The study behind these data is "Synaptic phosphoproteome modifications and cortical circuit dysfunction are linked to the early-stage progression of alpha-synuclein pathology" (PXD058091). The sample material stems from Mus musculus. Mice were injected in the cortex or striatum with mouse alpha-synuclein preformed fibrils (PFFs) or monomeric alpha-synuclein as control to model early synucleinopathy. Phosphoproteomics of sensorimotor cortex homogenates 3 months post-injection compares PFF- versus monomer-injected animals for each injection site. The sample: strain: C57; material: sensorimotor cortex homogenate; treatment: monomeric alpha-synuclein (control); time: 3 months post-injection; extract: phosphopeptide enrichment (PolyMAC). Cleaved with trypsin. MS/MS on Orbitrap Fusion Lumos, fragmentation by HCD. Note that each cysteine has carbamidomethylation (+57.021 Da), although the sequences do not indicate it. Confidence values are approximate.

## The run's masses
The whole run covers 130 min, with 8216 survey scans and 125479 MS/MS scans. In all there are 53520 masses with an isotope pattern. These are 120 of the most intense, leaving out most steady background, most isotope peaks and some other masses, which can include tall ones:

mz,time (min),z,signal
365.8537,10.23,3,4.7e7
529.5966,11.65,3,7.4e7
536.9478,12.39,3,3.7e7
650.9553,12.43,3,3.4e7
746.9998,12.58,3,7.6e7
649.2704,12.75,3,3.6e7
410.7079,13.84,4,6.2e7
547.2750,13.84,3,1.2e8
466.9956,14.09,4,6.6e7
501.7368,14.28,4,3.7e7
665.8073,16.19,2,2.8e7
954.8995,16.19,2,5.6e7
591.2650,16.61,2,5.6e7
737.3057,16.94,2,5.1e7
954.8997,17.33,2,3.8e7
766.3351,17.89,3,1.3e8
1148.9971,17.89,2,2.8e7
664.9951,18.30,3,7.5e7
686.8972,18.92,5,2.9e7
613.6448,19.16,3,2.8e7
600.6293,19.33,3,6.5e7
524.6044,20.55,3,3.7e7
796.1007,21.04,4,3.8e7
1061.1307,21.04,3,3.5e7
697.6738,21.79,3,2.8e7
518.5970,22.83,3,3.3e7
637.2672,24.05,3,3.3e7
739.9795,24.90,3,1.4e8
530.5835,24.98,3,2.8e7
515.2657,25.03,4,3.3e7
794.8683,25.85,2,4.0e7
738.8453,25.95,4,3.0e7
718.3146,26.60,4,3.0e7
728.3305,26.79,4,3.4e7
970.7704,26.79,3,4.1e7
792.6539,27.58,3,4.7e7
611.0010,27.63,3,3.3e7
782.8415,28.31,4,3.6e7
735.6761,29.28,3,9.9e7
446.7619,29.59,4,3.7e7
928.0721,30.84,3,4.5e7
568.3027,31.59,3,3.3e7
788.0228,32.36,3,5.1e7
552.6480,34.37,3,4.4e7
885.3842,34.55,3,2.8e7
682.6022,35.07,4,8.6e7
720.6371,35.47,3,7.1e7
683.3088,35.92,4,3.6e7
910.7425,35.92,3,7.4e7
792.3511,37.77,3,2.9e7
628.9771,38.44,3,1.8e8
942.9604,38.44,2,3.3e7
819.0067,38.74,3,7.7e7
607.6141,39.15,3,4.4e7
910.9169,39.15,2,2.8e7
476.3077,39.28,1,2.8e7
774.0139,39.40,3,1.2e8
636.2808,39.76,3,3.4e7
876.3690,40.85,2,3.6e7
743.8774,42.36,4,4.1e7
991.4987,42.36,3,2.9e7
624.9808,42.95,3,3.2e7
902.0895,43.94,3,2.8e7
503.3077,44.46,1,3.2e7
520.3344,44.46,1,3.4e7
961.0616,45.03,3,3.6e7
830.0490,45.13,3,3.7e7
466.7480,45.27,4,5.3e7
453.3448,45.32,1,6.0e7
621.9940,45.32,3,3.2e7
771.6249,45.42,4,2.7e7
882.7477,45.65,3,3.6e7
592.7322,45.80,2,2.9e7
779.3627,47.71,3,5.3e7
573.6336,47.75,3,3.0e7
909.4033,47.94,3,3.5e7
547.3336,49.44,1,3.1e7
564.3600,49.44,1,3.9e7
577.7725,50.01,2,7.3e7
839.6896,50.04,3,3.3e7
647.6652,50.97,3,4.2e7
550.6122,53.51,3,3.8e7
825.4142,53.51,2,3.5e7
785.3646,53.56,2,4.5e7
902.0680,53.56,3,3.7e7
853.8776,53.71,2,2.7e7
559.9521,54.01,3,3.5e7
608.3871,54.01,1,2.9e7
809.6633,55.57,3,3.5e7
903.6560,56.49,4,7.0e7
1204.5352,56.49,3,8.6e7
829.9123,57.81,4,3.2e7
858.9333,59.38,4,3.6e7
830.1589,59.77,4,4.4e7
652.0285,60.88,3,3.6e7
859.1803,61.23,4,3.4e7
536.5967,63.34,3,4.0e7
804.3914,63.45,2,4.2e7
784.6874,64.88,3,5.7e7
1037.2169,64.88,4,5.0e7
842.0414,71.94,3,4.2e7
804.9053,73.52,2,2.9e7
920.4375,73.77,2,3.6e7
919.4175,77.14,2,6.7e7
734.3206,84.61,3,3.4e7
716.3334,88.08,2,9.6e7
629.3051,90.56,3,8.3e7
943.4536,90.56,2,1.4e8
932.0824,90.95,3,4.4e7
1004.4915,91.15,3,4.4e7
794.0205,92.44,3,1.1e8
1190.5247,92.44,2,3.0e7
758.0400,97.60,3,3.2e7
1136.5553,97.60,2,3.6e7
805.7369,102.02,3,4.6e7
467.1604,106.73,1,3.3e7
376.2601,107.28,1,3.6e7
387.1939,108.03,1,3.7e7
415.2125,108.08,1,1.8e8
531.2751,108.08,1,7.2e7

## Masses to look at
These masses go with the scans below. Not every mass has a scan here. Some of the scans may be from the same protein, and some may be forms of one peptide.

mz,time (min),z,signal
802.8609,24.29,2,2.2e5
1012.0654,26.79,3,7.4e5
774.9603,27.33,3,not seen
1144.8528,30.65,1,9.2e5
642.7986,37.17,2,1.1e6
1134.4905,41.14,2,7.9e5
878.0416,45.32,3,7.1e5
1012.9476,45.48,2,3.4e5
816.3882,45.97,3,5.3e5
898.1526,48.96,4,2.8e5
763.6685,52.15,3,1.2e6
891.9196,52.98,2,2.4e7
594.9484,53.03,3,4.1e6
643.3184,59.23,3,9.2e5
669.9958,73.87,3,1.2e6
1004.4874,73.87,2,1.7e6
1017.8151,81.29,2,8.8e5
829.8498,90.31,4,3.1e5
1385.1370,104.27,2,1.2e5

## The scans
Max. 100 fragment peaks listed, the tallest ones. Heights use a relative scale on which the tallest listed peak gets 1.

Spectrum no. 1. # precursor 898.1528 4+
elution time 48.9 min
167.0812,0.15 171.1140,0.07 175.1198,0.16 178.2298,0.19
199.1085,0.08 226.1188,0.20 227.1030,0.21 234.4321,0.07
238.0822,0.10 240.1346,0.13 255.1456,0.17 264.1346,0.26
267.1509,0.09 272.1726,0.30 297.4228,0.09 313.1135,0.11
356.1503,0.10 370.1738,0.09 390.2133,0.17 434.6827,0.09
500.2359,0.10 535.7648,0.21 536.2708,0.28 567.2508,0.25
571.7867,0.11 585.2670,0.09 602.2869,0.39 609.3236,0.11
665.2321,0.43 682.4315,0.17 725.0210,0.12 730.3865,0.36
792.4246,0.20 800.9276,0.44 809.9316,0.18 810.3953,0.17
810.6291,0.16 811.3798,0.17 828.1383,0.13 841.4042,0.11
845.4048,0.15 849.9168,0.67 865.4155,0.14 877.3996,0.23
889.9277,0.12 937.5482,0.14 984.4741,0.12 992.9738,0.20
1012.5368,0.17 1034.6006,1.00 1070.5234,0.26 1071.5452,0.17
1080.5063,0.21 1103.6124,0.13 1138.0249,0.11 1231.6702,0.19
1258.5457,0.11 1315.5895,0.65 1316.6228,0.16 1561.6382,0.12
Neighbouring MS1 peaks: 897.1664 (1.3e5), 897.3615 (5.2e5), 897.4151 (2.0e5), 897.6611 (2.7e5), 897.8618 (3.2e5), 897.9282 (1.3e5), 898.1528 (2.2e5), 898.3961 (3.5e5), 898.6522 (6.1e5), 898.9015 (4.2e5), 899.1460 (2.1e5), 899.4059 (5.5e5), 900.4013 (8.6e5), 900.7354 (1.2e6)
Proposed peptide: GQSPPES(+79.97)VVPEESSDVREGCLEAPQDKPDQSR
Posterior probability: 40%
Lower-ranked matches: GQS(+79.97)PPESVVPEESSDVREGCLEAPQDKPDQSR (confidence 30%); GQSPPESVVPEES(+79.97)SDVREGCLEAPQDKPDQSR (confidence 10%); GQSPPESVVPEESS(+79.97)DVREGCLEAPQDKPDQSR (confidence 5%)
Positional isomers that this scan does not fully resolve.
Source protein: Serine/threonine-protein kinase LMTK2 (Lmtk2, Q3TYD6)
Matched peaks (best match):
175.1198 → y1
370.1738 → b4
390.2133 → y3
535.7648 → y9++
585.2670 → y5-NH3
602.2869 → y5
730.3865 → y6
845.4048 → y7
984.4741 → y17-NH3++
992.9738 → y17++
1070.5234 → y9

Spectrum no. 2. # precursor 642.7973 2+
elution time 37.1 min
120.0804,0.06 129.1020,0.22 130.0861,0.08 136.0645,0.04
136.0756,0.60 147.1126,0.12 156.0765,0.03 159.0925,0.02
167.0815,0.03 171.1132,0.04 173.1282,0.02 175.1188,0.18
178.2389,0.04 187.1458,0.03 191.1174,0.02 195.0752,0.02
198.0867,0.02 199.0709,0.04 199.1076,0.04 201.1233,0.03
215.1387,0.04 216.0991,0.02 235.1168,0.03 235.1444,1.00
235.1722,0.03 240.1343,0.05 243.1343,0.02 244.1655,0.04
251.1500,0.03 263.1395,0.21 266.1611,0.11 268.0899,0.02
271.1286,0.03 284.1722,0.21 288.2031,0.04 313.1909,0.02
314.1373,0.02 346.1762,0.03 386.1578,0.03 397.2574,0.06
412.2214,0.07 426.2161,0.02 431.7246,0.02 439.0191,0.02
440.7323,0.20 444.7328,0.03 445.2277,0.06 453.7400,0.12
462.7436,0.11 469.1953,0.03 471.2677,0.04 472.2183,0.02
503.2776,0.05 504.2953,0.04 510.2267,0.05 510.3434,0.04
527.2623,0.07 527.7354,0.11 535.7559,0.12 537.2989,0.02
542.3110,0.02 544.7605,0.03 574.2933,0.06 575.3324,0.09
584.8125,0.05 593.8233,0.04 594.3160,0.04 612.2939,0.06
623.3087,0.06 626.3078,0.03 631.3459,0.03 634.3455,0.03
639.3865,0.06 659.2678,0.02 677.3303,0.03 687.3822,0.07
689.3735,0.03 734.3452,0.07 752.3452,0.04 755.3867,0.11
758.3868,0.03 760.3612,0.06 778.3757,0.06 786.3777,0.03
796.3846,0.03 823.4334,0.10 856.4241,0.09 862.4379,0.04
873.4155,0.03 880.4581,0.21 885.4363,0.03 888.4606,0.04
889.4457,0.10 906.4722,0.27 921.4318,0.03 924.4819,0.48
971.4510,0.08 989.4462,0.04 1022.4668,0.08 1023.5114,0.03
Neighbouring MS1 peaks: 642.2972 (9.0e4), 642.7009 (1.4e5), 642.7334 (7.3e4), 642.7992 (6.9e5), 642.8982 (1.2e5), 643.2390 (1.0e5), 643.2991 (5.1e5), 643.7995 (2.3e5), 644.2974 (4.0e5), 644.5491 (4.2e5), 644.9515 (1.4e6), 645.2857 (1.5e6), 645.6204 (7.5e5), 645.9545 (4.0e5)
Proposed peptide: YVTS(+79.97)DELLHK
Posterior probability: 95%
Lower-ranked matches: none found
Source protein: Prickle-like protein 2 (Prickle2, Q80Y24)
Matched peaks:
129.1020 → y1-H2O
130.0861 → y1-NH3
136.0756 → immonium Y
147.1126 → y1
173.1282 → internal VT-CO
201.1233 → internal VT
215.1387 → internal EL-CO
235.1444 → a2
243.1343 → internal EL
251.1500 → internal LH
263.1395 → b2
266.1611 → y2-H2O
284.1722 → y2
346.1762 → b3-H2O
397.2574 → y3
412.2214 → y7-H3PO4++
462.7436 → y8-H3PO4++
510.3434 → y4
639.3865 → y5
823.4334 → y7-H3PO4
924.4819 → y8-H3PO4
1022.4668 → y8

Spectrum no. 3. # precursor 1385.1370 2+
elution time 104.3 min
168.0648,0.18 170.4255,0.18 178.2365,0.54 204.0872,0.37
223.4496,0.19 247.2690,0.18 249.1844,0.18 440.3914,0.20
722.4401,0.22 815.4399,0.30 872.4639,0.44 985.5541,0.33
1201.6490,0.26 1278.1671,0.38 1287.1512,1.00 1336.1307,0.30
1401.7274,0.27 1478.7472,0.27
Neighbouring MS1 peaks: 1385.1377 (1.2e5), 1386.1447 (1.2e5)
Proposed peptide: KGS(+79.97)LS(+79.97)IEDTFESISELGPLELMGR picked at isotope +1
Posterior probability: 15%
Lower-ranked matches: KGSLS(+79.97)IEDT(+79.97)FESISELGPLELMGR picked at isotope +1 (confidence 10%); KGS(+79.97)LSIEDT(+79.97)FESISELGPLELMGR picked at isotope +1 (confidence 10%); KGSLSIEDTFES(+79.97)IS(+79.97)ELGPLELMGR picked at isotope +1 (confidence 5%)
Positional isomers that this scan does not fully resolve.
Source protein: Synaptotagmin-12 (Syt12, Q920N7), if the peptide is right
Matched peaks (best match):
815.4399 → y7
872.4639 → y8
985.5541 → y9
1401.7274 → y13

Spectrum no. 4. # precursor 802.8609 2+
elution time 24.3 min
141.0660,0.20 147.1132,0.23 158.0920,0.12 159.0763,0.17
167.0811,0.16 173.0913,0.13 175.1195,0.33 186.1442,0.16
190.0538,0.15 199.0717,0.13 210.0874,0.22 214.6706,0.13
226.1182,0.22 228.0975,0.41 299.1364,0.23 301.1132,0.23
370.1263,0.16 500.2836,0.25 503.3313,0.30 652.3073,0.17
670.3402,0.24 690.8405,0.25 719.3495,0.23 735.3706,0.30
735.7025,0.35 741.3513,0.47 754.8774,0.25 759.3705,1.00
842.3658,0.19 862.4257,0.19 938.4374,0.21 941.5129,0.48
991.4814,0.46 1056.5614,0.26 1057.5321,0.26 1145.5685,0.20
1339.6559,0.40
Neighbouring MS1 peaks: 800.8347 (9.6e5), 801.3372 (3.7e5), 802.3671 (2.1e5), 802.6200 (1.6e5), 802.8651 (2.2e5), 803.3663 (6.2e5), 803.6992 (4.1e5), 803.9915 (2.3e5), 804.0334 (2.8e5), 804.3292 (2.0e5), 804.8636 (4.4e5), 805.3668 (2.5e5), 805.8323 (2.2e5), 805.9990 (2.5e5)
Proposed peptide: no peptide assigned

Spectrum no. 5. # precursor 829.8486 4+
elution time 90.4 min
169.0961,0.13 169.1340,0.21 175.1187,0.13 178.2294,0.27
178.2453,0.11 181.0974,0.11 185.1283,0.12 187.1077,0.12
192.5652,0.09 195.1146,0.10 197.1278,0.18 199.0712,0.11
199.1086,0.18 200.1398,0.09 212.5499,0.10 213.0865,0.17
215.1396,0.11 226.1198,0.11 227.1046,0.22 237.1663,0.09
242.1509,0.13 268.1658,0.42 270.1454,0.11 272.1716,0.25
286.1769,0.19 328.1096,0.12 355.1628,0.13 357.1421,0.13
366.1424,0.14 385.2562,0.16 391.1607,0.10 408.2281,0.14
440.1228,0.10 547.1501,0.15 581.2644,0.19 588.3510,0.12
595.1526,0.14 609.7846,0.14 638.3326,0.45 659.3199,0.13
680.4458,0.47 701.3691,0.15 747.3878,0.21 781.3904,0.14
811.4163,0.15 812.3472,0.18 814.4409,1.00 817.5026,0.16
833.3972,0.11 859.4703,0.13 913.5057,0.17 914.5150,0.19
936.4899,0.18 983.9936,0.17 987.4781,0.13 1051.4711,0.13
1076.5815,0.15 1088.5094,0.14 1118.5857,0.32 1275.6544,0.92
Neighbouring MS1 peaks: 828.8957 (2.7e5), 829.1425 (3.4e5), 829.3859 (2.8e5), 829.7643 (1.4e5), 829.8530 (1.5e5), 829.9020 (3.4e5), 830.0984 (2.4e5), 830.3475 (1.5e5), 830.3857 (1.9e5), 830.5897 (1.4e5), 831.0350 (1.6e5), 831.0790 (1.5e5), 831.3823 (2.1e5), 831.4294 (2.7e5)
Proposed peptide: QDS(+79.97)DS(+79.97)DVVDVEDTEQDFIGEDHPVVIPR picked at isotope +1
Posterior probability: 60%
Lower-ranked matches: QDS(+79.97)DSDVVDVEDT(+79.97)EQDFIGEDHPVVIPR picked at isotope +1 (confidence 15%); QDSDS(+79.97)DVVDVEDT(+79.97)EQDFIGEDHPVVIPR picked at isotope +1 (confidence 15%)
Positional isomers that this scan does not fully resolve.
Source protein: Calmodulin-regulated spectrin-associated protein 1 (Camsap1, A2AHC3)
Matched peaks (best match):
175.1187 → y1
272.1716 → y2
385.2562 → y3
680.4458 → y6
747.3878 → y13++
811.4163 → y14++
817.5026 → y7
914.5150 → y8-H2O
983.9936 → y17++
1118.5857 → y10

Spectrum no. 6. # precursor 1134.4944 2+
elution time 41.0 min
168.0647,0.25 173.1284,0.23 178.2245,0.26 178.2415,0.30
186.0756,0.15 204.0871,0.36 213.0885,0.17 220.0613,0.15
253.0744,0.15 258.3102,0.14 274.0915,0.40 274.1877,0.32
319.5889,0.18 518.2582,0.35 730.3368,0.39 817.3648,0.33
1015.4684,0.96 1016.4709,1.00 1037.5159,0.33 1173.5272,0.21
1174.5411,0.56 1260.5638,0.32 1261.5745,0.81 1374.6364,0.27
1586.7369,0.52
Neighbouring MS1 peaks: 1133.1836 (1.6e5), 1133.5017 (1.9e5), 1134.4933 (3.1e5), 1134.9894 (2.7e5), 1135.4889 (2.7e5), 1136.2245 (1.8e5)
Proposed peptide: S(+79.97)LSNSNPDISGTPTSPDDEVR
Posterior probability: 40%
Lower-ranked matches: SLSNS(+79.97)NPDISGTPTSPDDEVR (confidence 30%); SLS(+79.97)NSNPDISGTPTSPDDEVR (confidence 15%); SLSNSNPDIS(+79.97)GTPTSPDDEVR (confidence 5%)
Positional isomers that this scan does not fully resolve.
Source protein: Dedicator of cytokinesis protein 7 (Dock7, Q8R1A4)
Matched peaks (best match):
274.1877 → y2
518.2582 → y4
730.3368 → y6
817.3648 → y7
1015.4684 → y9
1016.4709 → y9 isotope
1173.5272 → y11
1260.5638 → y12

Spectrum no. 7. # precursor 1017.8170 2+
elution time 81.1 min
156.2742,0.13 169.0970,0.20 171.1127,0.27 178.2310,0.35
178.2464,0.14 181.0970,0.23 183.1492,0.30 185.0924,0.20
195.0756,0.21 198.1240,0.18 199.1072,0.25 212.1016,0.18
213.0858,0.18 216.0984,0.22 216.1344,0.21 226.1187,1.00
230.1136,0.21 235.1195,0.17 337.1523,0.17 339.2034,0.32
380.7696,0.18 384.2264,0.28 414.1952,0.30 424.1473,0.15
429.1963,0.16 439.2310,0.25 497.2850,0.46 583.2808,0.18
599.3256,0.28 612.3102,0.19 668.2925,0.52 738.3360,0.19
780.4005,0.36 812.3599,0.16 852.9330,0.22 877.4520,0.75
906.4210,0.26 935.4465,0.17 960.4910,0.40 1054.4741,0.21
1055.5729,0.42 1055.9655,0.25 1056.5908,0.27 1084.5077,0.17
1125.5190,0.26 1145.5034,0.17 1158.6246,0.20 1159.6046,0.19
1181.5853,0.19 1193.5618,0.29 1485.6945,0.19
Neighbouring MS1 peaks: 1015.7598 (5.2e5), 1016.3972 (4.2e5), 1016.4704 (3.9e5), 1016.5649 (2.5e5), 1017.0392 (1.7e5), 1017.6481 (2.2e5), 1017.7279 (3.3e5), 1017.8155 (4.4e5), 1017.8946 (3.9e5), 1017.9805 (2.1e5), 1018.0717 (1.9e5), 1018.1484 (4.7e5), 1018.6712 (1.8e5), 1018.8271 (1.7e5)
Proposed peptide: unidentified

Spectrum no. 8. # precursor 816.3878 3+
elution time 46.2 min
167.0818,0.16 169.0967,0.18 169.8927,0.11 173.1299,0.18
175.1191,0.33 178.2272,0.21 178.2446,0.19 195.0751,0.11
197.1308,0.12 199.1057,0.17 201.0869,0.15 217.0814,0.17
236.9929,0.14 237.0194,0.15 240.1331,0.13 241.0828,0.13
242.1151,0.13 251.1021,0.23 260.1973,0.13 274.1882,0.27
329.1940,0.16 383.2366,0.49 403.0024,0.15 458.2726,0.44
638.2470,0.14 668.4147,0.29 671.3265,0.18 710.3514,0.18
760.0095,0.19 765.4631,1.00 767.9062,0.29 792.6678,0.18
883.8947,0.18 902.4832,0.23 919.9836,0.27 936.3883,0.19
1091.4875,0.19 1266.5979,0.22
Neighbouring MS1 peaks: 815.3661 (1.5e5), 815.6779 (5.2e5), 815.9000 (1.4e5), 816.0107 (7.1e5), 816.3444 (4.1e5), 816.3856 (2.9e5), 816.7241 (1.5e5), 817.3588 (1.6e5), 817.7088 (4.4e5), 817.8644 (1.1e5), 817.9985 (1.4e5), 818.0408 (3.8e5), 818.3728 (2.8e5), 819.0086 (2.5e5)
Proposed peptide: AETTEKDAVTEDS(+79.97)PQPPLPSVR
Posterior probability: 70%
Lower-ranked matches: AETTEKDAVT(+79.97)EDSPQPPLPSVR (confidence 10%); AETT(+79.97)EKDAVTEDSPQPPLPSVR (confidence 5%); AET(+79.97)TEKDAVTEDSPQPPLPSVR (confidence 5%)
Positional isomers that this scan does not fully resolve.
Source protein: TP53-binding protein 1 (Tp53bp1, P70399)
Matched peaks (best match):
175.1191 → y1
201.0869 → b2
274.1882 → y2
383.2366 → y7++
458.2726 → y4
668.4147 → y6
765.4631 → y7

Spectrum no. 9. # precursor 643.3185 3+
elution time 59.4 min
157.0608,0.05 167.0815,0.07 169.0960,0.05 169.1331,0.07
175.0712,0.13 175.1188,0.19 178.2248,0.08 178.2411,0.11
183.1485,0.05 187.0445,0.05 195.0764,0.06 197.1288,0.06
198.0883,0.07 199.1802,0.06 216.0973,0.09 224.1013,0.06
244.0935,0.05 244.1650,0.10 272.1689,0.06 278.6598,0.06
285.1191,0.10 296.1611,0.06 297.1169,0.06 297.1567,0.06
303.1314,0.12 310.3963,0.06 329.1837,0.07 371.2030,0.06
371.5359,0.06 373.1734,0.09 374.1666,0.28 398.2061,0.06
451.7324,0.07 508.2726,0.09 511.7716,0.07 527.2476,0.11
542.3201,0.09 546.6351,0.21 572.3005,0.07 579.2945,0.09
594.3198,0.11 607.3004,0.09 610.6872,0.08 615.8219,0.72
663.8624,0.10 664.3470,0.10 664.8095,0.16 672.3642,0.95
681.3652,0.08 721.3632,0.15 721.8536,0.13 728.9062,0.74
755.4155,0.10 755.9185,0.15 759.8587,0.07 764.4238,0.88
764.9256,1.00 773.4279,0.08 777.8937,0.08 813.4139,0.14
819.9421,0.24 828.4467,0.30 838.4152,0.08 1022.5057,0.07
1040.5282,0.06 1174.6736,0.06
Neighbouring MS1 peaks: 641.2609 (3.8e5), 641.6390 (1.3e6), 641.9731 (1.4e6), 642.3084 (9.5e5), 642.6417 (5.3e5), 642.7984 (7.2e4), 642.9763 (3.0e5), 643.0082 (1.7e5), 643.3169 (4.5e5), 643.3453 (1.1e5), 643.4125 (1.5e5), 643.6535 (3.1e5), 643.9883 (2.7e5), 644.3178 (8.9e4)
Proposed peptide: SSQALLSQLYQS(+79.97)PNRR
Posterior probability: 99%
Lower-ranked matches: none found
Source protein: ELAV-like protein 4 (Elavl4, Q61701)
Matched peaks:
157.0608 → b2-H2O
175.0712 → b2
175.1188 → y1
198.0883 → internal SQ-H2O
216.0973 → internal SQ
285.1191 → b3-H2O
303.1314 → b3
329.1837 → internal LSQ
374.1666 → b4
451.7324 → y7-H3PO4++
508.2726 → y8-H3PO4++
542.3201 → y4
572.3005 → y9-H3PO4++
615.8219 → y10-H3PO4++
664.8095 → y10++
672.3642 → y11-H3PO4++
728.9062 → y12-H3PO4++
764.4238 → y13-H3PO4++
764.9256 → y13-H3PO4++ isotope
777.8937 → y12++
813.4139 → y13++
828.4467 → y14-H3PO4++

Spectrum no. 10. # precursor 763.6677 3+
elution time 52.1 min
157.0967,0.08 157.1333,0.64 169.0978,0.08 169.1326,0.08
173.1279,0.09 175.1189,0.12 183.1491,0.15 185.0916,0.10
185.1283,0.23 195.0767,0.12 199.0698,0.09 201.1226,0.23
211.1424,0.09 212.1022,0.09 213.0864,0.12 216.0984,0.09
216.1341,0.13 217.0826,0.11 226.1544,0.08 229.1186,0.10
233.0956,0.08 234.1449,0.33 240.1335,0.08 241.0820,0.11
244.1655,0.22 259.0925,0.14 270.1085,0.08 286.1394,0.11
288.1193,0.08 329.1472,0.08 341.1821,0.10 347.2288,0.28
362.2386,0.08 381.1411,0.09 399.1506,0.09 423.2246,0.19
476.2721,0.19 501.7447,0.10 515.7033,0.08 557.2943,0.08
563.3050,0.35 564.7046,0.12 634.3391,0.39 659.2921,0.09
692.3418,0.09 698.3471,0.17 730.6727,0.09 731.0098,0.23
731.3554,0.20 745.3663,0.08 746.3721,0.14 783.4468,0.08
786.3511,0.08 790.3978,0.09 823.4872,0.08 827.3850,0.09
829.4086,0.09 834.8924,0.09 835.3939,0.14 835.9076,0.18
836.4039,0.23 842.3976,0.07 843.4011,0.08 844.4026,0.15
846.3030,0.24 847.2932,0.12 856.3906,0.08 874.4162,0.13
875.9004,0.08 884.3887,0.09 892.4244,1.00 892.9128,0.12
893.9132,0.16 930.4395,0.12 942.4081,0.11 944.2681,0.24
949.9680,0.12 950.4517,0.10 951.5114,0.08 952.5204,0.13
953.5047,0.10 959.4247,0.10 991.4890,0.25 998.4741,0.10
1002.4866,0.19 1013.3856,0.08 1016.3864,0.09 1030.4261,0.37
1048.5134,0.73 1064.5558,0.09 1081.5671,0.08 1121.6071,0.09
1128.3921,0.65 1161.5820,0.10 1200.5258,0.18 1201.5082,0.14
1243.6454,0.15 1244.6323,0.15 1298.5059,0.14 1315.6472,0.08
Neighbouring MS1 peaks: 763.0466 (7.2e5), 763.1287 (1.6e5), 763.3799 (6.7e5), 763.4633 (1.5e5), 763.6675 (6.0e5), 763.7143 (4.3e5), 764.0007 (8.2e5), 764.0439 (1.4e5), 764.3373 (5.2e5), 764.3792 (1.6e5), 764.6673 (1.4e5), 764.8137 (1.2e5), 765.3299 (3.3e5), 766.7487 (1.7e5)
Proposed peptide: AIEKDS(+79.97)CEDIGVEEASELSK
Posterior probability: 99%
Lower-ranked matches: none found
Source protein: Adenylate cyclase type 9 (Adcy9, P51830)
Matched peaks:
157.0967 → internal GV
157.1333 → a2
173.1279 → internal LS-CO
185.1283 → b2
199.0698 → internal SE-H2O
201.1226 → internal LS
216.1341 → y2-H2O
217.0826 → internal SE
229.1186 → internal DI
234.1449 → y2
241.0820 → internal EE-H2O
259.0925 → internal EE
270.1085 → internal EAS-H2O
286.1394 → internal DIG
288.1193 → internal EAS
347.2288 → y3
476.2721 → y4
515.7033 → b9-H3PO4++
557.2943 → b5
563.3050 → y5
564.7046 → b9++
634.3391 → y6
731.0098 → prec-H3PO4+++
745.3663 → y7-H2O
786.3511 → b7-H3PO4
874.4162 → y8-H2O
892.4244 → y8
991.4890 → y9
1030.4261 → b9-H3PO4
1048.5134 → y10
1128.3921 → b9
1200.5258 → b11-H3PO4
1298.5059 → b11

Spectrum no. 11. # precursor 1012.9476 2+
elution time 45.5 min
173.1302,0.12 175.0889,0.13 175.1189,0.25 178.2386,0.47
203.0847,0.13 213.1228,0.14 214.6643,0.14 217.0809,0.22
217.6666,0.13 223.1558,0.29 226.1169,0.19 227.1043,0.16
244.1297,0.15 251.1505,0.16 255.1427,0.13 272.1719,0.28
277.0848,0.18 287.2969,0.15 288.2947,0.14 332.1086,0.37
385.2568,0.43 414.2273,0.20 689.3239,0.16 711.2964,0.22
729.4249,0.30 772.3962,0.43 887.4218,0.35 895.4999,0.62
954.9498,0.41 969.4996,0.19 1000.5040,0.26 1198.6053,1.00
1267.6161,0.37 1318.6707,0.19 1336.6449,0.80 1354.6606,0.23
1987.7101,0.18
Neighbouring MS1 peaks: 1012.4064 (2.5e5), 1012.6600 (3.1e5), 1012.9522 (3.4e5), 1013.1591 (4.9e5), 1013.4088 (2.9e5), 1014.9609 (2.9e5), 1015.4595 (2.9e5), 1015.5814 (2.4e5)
Proposed peptide: (+42.01)-ATDDKSS(+79.97)PTLDSANDLPR
Posterior probability: 85%
Lower-ranked matches: (+42.01)-ATDDKS(+79.97)SPTLDSANDLPR (confidence 10%)
Positional isomers that this scan does not fully resolve.
Source protein: 1-phosphatidylinositol 3-phosphate 5-kinase (Pikfyve, Q9Z1T6)
Matched peaks (best match):
175.1189 → y1
255.1427 → y2-NH3
272.1719 → y2
332.1086 → internal TDD
385.2568 → y3
772.3962 → y7
887.4218 → y8
1000.5040 → y9
1198.6053 → y11
1354.6606 → y13-H3PO4

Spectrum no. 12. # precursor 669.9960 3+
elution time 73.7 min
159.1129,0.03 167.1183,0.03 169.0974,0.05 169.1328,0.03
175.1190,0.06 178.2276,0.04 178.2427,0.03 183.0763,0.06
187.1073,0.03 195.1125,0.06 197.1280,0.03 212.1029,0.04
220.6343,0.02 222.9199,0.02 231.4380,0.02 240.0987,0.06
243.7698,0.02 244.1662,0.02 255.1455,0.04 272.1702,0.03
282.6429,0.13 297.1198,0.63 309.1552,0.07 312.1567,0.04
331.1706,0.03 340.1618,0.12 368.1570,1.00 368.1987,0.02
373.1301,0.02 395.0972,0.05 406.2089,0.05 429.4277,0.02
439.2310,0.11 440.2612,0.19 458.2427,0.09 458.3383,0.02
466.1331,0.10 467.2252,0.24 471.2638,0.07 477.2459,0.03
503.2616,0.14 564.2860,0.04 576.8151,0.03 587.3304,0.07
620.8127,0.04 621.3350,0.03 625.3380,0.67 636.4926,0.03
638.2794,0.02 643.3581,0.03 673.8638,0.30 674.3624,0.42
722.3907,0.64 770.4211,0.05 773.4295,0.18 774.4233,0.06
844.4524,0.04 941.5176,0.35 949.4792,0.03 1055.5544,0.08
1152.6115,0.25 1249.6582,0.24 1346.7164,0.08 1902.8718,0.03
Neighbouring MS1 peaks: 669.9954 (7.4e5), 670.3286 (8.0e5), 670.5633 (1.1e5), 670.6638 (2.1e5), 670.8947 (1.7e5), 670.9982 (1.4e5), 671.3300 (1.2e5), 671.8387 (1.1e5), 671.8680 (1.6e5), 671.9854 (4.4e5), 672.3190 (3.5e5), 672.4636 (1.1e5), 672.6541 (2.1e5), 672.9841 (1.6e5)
Proposed peptide: (+42.01)-S(+79.97)AGGAVPPPPNPAVSFPAPR
Posterior probability: 99%
Lower-ranked matches: none found
Source protein: Protein MAL2 (Mal2, Q8BI08)
Matched peaks:
159.1129 → internal VS-CO
167.1183 → internal PP-CO
169.0974 → internal PA
169.1328 → internal VP-CO
175.1190 → y1
183.0763 → b2-H3PO4
187.1073 → internal VS
195.1125 → internal PP
197.1280 → internal VP
212.1029 → internal PN
220.6343 → y4++
240.0987 → b3-H3PO4
255.1455 → y2-NH3
272.1702 → y2
297.1198 → b4-H3PO4
309.1552 → internal PPN
368.1570 → b5-H3PO4
395.0972 → b4
406.2089 → internal PPPN
440.2612 → y4
466.1331 → b5
467.2252 → b6-H3PO4
471.2638 → y9++
477.2459 → internal PPNPA
503.2616 → internal PPPPN
576.8151 → y11++
587.3304 → y5
625.3380 → y12++
673.8638 → y13++
674.3624 → y6
722.3907 → y14++
773.4295 → y7
941.5176 → y9
1055.5544 → y10
1152.6115 → y11
1249.6582 → y12
1346.7164 → y13

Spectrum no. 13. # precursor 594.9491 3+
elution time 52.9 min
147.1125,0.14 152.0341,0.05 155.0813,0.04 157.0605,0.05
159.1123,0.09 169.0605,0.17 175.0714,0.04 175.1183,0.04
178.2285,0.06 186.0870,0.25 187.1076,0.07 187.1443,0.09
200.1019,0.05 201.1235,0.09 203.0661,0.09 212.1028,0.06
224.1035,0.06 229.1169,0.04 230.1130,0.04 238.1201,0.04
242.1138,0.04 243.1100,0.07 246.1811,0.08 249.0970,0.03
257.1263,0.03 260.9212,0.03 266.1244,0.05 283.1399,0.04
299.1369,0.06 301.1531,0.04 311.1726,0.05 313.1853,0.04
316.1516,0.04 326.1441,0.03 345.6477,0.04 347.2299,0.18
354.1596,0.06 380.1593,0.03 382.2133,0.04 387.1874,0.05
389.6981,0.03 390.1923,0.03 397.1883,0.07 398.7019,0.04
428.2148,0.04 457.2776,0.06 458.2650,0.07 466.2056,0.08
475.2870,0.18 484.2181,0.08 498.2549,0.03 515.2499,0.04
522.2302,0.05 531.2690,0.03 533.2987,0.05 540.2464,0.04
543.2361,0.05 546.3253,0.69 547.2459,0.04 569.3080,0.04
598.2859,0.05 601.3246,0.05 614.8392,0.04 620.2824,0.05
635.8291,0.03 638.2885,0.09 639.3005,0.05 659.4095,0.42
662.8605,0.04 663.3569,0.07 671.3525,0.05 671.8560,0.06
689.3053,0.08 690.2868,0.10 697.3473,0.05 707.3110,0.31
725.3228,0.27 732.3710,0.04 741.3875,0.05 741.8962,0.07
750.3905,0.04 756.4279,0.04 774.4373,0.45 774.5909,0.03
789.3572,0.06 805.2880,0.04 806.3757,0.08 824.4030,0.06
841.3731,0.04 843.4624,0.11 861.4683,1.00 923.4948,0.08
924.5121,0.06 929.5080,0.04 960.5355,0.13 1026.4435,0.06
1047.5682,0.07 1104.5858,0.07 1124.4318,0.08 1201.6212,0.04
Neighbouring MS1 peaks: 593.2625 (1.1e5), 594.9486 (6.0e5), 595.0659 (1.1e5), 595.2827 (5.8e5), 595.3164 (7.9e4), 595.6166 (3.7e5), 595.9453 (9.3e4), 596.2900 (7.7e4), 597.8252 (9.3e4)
Proposed peptide: GQGTAS(+79.97)PGSVSDLAQTVK
Posterior probability: 98%
Lower-ranked matches: none found
Source protein: Adenylate cyclase type 9 (Adcy9, P51830)
Matched peaks:
147.1125 → y1
155.0813 → internal PG
159.1123 → internal SV-CO
169.0605 → b2-NH3
175.0714 → internal SD-CO
186.0870 → b2
187.1076 → internal SV
200.1019 → internal AQ
201.1235 → internal TV
203.0661 → internal SD
212.1028 → internal QT-H2O
224.1035 → internal PGS-H2O
229.1169 → internal DL
230.1130 → internal QT
242.1138 → internal PGS
243.1100 → b3
246.1811 → y2
283.1399 → internal AQT-H2O
301.1531 → internal AQT
313.1853 → internal LAQ
316.1516 → internal SDL
326.1441 → b4-H2O
347.2299 → y3
387.1874 → internal SDLA
428.2148 → internal DLAQ
457.2776 → y4-H2O
458.2650 → y4-NH3
475.2870 → y4
484.2181 → b6-H3PO4
546.3253 → y5
601.3246 → y12++
635.8291 → y13-H3PO4++
638.2885 → b8-H3PO4
659.4095 → y6
671.3525 → y14-H3PO4++
671.8560 → y14-H3PO4++ isotope
725.3228 → b9-H3PO4
750.3905 → y16-H3PO4++
756.4279 → y7-H2O
774.4373 → y7
805.2880 → b9-H2O
843.4624 → y8-H2O
861.4683 → y8
960.5355 → y9
1026.4435 → b12-H3PO4
1047.5682 → y10
1104.5858 → y11
1124.4318 → b12

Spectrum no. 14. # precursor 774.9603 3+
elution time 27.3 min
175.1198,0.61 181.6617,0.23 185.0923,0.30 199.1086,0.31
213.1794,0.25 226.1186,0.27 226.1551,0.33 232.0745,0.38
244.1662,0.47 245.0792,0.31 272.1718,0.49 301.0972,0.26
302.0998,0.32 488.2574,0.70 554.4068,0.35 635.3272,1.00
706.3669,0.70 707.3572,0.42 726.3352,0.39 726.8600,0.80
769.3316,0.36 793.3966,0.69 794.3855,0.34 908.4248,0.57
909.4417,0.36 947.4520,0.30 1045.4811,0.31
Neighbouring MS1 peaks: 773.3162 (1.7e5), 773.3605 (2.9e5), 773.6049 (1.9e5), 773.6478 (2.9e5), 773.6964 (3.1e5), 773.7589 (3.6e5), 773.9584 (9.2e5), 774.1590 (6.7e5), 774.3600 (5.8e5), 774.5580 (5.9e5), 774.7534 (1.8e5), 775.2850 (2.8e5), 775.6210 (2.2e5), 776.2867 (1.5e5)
Proposed peptide: ACSAGEDPNGSDS(+79.97)SDSAFQNAR
Posterior probability: 30%
Lower-ranked matches: ACSAGEDPNGSDSS(+79.97)DSAFQNAR (confidence 25%); ACSAGEDPNGS(+79.97)DSSDSAFQNAR (confidence 25%); ACS(+79.97)AGEDPNGSDSSDSAFQNAR (confidence 10%)
Positional isomers that this scan does not fully resolve.
Source protein: Prickle-like protein 2 (Prickle2, Q80Y24)
Matched peaks (best match):
175.1198 → y1
232.0745 → b2
245.0792 → internal ED
301.0972 → b3-H2O
302.0998 → internal GED
488.2574 → y4
635.3272 → y5
706.3669 → y6
793.3966 → y7
908.4248 → y8

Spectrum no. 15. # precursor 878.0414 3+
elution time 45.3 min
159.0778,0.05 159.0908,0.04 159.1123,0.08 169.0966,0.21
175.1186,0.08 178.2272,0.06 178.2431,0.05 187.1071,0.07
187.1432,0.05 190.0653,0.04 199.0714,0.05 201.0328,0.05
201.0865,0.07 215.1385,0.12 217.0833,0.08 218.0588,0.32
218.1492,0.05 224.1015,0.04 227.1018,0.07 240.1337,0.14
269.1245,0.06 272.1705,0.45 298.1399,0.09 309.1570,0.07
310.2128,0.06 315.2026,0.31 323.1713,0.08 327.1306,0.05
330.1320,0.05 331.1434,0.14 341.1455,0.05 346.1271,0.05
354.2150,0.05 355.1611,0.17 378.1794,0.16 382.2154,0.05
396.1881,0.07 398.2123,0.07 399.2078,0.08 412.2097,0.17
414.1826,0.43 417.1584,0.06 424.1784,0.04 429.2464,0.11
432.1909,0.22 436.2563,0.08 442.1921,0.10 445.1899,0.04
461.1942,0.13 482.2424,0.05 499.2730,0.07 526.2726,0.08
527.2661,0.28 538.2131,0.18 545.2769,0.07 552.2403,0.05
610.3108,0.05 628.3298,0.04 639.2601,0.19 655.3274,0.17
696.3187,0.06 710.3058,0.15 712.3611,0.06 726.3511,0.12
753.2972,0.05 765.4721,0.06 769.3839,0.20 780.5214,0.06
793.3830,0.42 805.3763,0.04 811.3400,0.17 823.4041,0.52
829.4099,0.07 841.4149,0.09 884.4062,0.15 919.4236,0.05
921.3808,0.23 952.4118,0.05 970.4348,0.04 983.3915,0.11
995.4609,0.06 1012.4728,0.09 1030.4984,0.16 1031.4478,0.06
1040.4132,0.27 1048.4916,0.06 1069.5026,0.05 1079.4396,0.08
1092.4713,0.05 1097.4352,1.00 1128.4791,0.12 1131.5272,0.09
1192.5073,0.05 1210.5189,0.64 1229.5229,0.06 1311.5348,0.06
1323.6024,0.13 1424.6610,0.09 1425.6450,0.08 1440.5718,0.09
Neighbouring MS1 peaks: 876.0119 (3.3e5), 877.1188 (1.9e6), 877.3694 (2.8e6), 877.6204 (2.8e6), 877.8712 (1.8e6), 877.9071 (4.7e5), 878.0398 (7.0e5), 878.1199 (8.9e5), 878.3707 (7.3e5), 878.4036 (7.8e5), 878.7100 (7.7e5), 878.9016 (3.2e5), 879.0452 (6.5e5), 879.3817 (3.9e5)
Proposed peptide: SALPAADSPGNLEDS(+79.97)DQDGGPENPAK
Posterior probability: 65%
Lower-ranked matches: SALPAADS(+79.97)PGNLEDSDQDGGPENPAK (confidence 20%)
Positional isomers that this scan does not fully resolve.
Source protein: Paraneoplastic antigen-like protein 8A (Pnma8a, Q80VM8)
Matched peaks (best match):
159.0778 → b2
218.1492 → y2
315.2026 → y3
429.2464 → y4
712.3611 → y7
769.3839 → y8
884.4062 → y9
1012.4728 → y10
1311.5348 → y13-H3PO4
1440.5718 → y14-H3PO4
Likely interfering peptide: GCITIIGGGDTATCCAK [z=2] - b2 218.0588, b3 331.1434, y3 378.1794, b4 432.1909, y4 538.2131, b5 545.2769, y5 639.2601, y7 811.3400, y9 983.3915, y10 1040.4132, y11 1097.4352, y12 1210.5189, y13 1323.6024

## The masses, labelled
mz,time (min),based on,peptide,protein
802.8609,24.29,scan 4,unassigned,-
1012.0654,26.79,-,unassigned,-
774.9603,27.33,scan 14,ACSAGEDPNGSDS(+79.97)SDSAFQNAR (site uncertain),Prickle2
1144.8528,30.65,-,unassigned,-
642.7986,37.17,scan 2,YVTS(+79.97)DELLHK,Prickle2
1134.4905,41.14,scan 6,S(+79.97)LSNSNPDISGTPTSPDDEVR (site uncertain),Dock7
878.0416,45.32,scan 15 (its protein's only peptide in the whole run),SALPAADSPGNLEDS(+79.97)DQDGGPENPAK (site uncertain),Pnma8a (rests on one peptide)
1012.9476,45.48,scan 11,(+42.01)-ATDDKSS(+79.97)PTLDSANDLPR (site uncertain),Pikfyve
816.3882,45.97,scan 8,AETTEKDAVTEDS(+79.97)PQPPLPSVR (site uncertain),Tp53bp1
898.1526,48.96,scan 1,GQSPPES(+79.97)VVPEESSDVREGCLEAPQDKPDQSR (site uncertain),Lmtk2
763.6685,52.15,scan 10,AIEKDS(+79.97)CEDIGVEEASELSK,Adcy9
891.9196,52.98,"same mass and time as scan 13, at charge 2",GQGTAS(+79.97)PGSVSDLAQTVK,Adcy9
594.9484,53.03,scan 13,GQGTAS(+79.97)PGSVSDLAQTVK,Adcy9
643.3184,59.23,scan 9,SSQALLSQLYQS(+79.97)PNRR,Elavl4
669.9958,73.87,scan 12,(+42.01)-S(+79.97)AGGAVPPPPNPAVSFPAPR,Mal2
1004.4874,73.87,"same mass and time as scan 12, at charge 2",(+42.01)-S(+79.97)AGGAVPPPPNPAVSFPAPR,Mal2
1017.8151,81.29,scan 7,unassigned,-
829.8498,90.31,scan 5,QDS(+79.97)DS(+79.97)DVVDVEDTEQDFIGEDHPVVIPR picked at isotope +1 (site uncertain),Camsap1
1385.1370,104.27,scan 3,KGS(+79.97)LS(+79.97)IEDTFESISELGPLELMGR picked at isotope +1 (only a guess),"Syt12, if the peptide is right"

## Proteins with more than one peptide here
- Scans 2 and 14: 2 peptides of Prickle-like protein 2 (Prickle2, Q80Y24). These scans cover residues 309-330 and 804-813 of its 845 residues.
- Scans 10 and 13: 2 peptides of Adenylate cyclase type 9 (Adcy9, P51830). These scans cover residues 605-622 and 1327-1346 of its 1353 residues.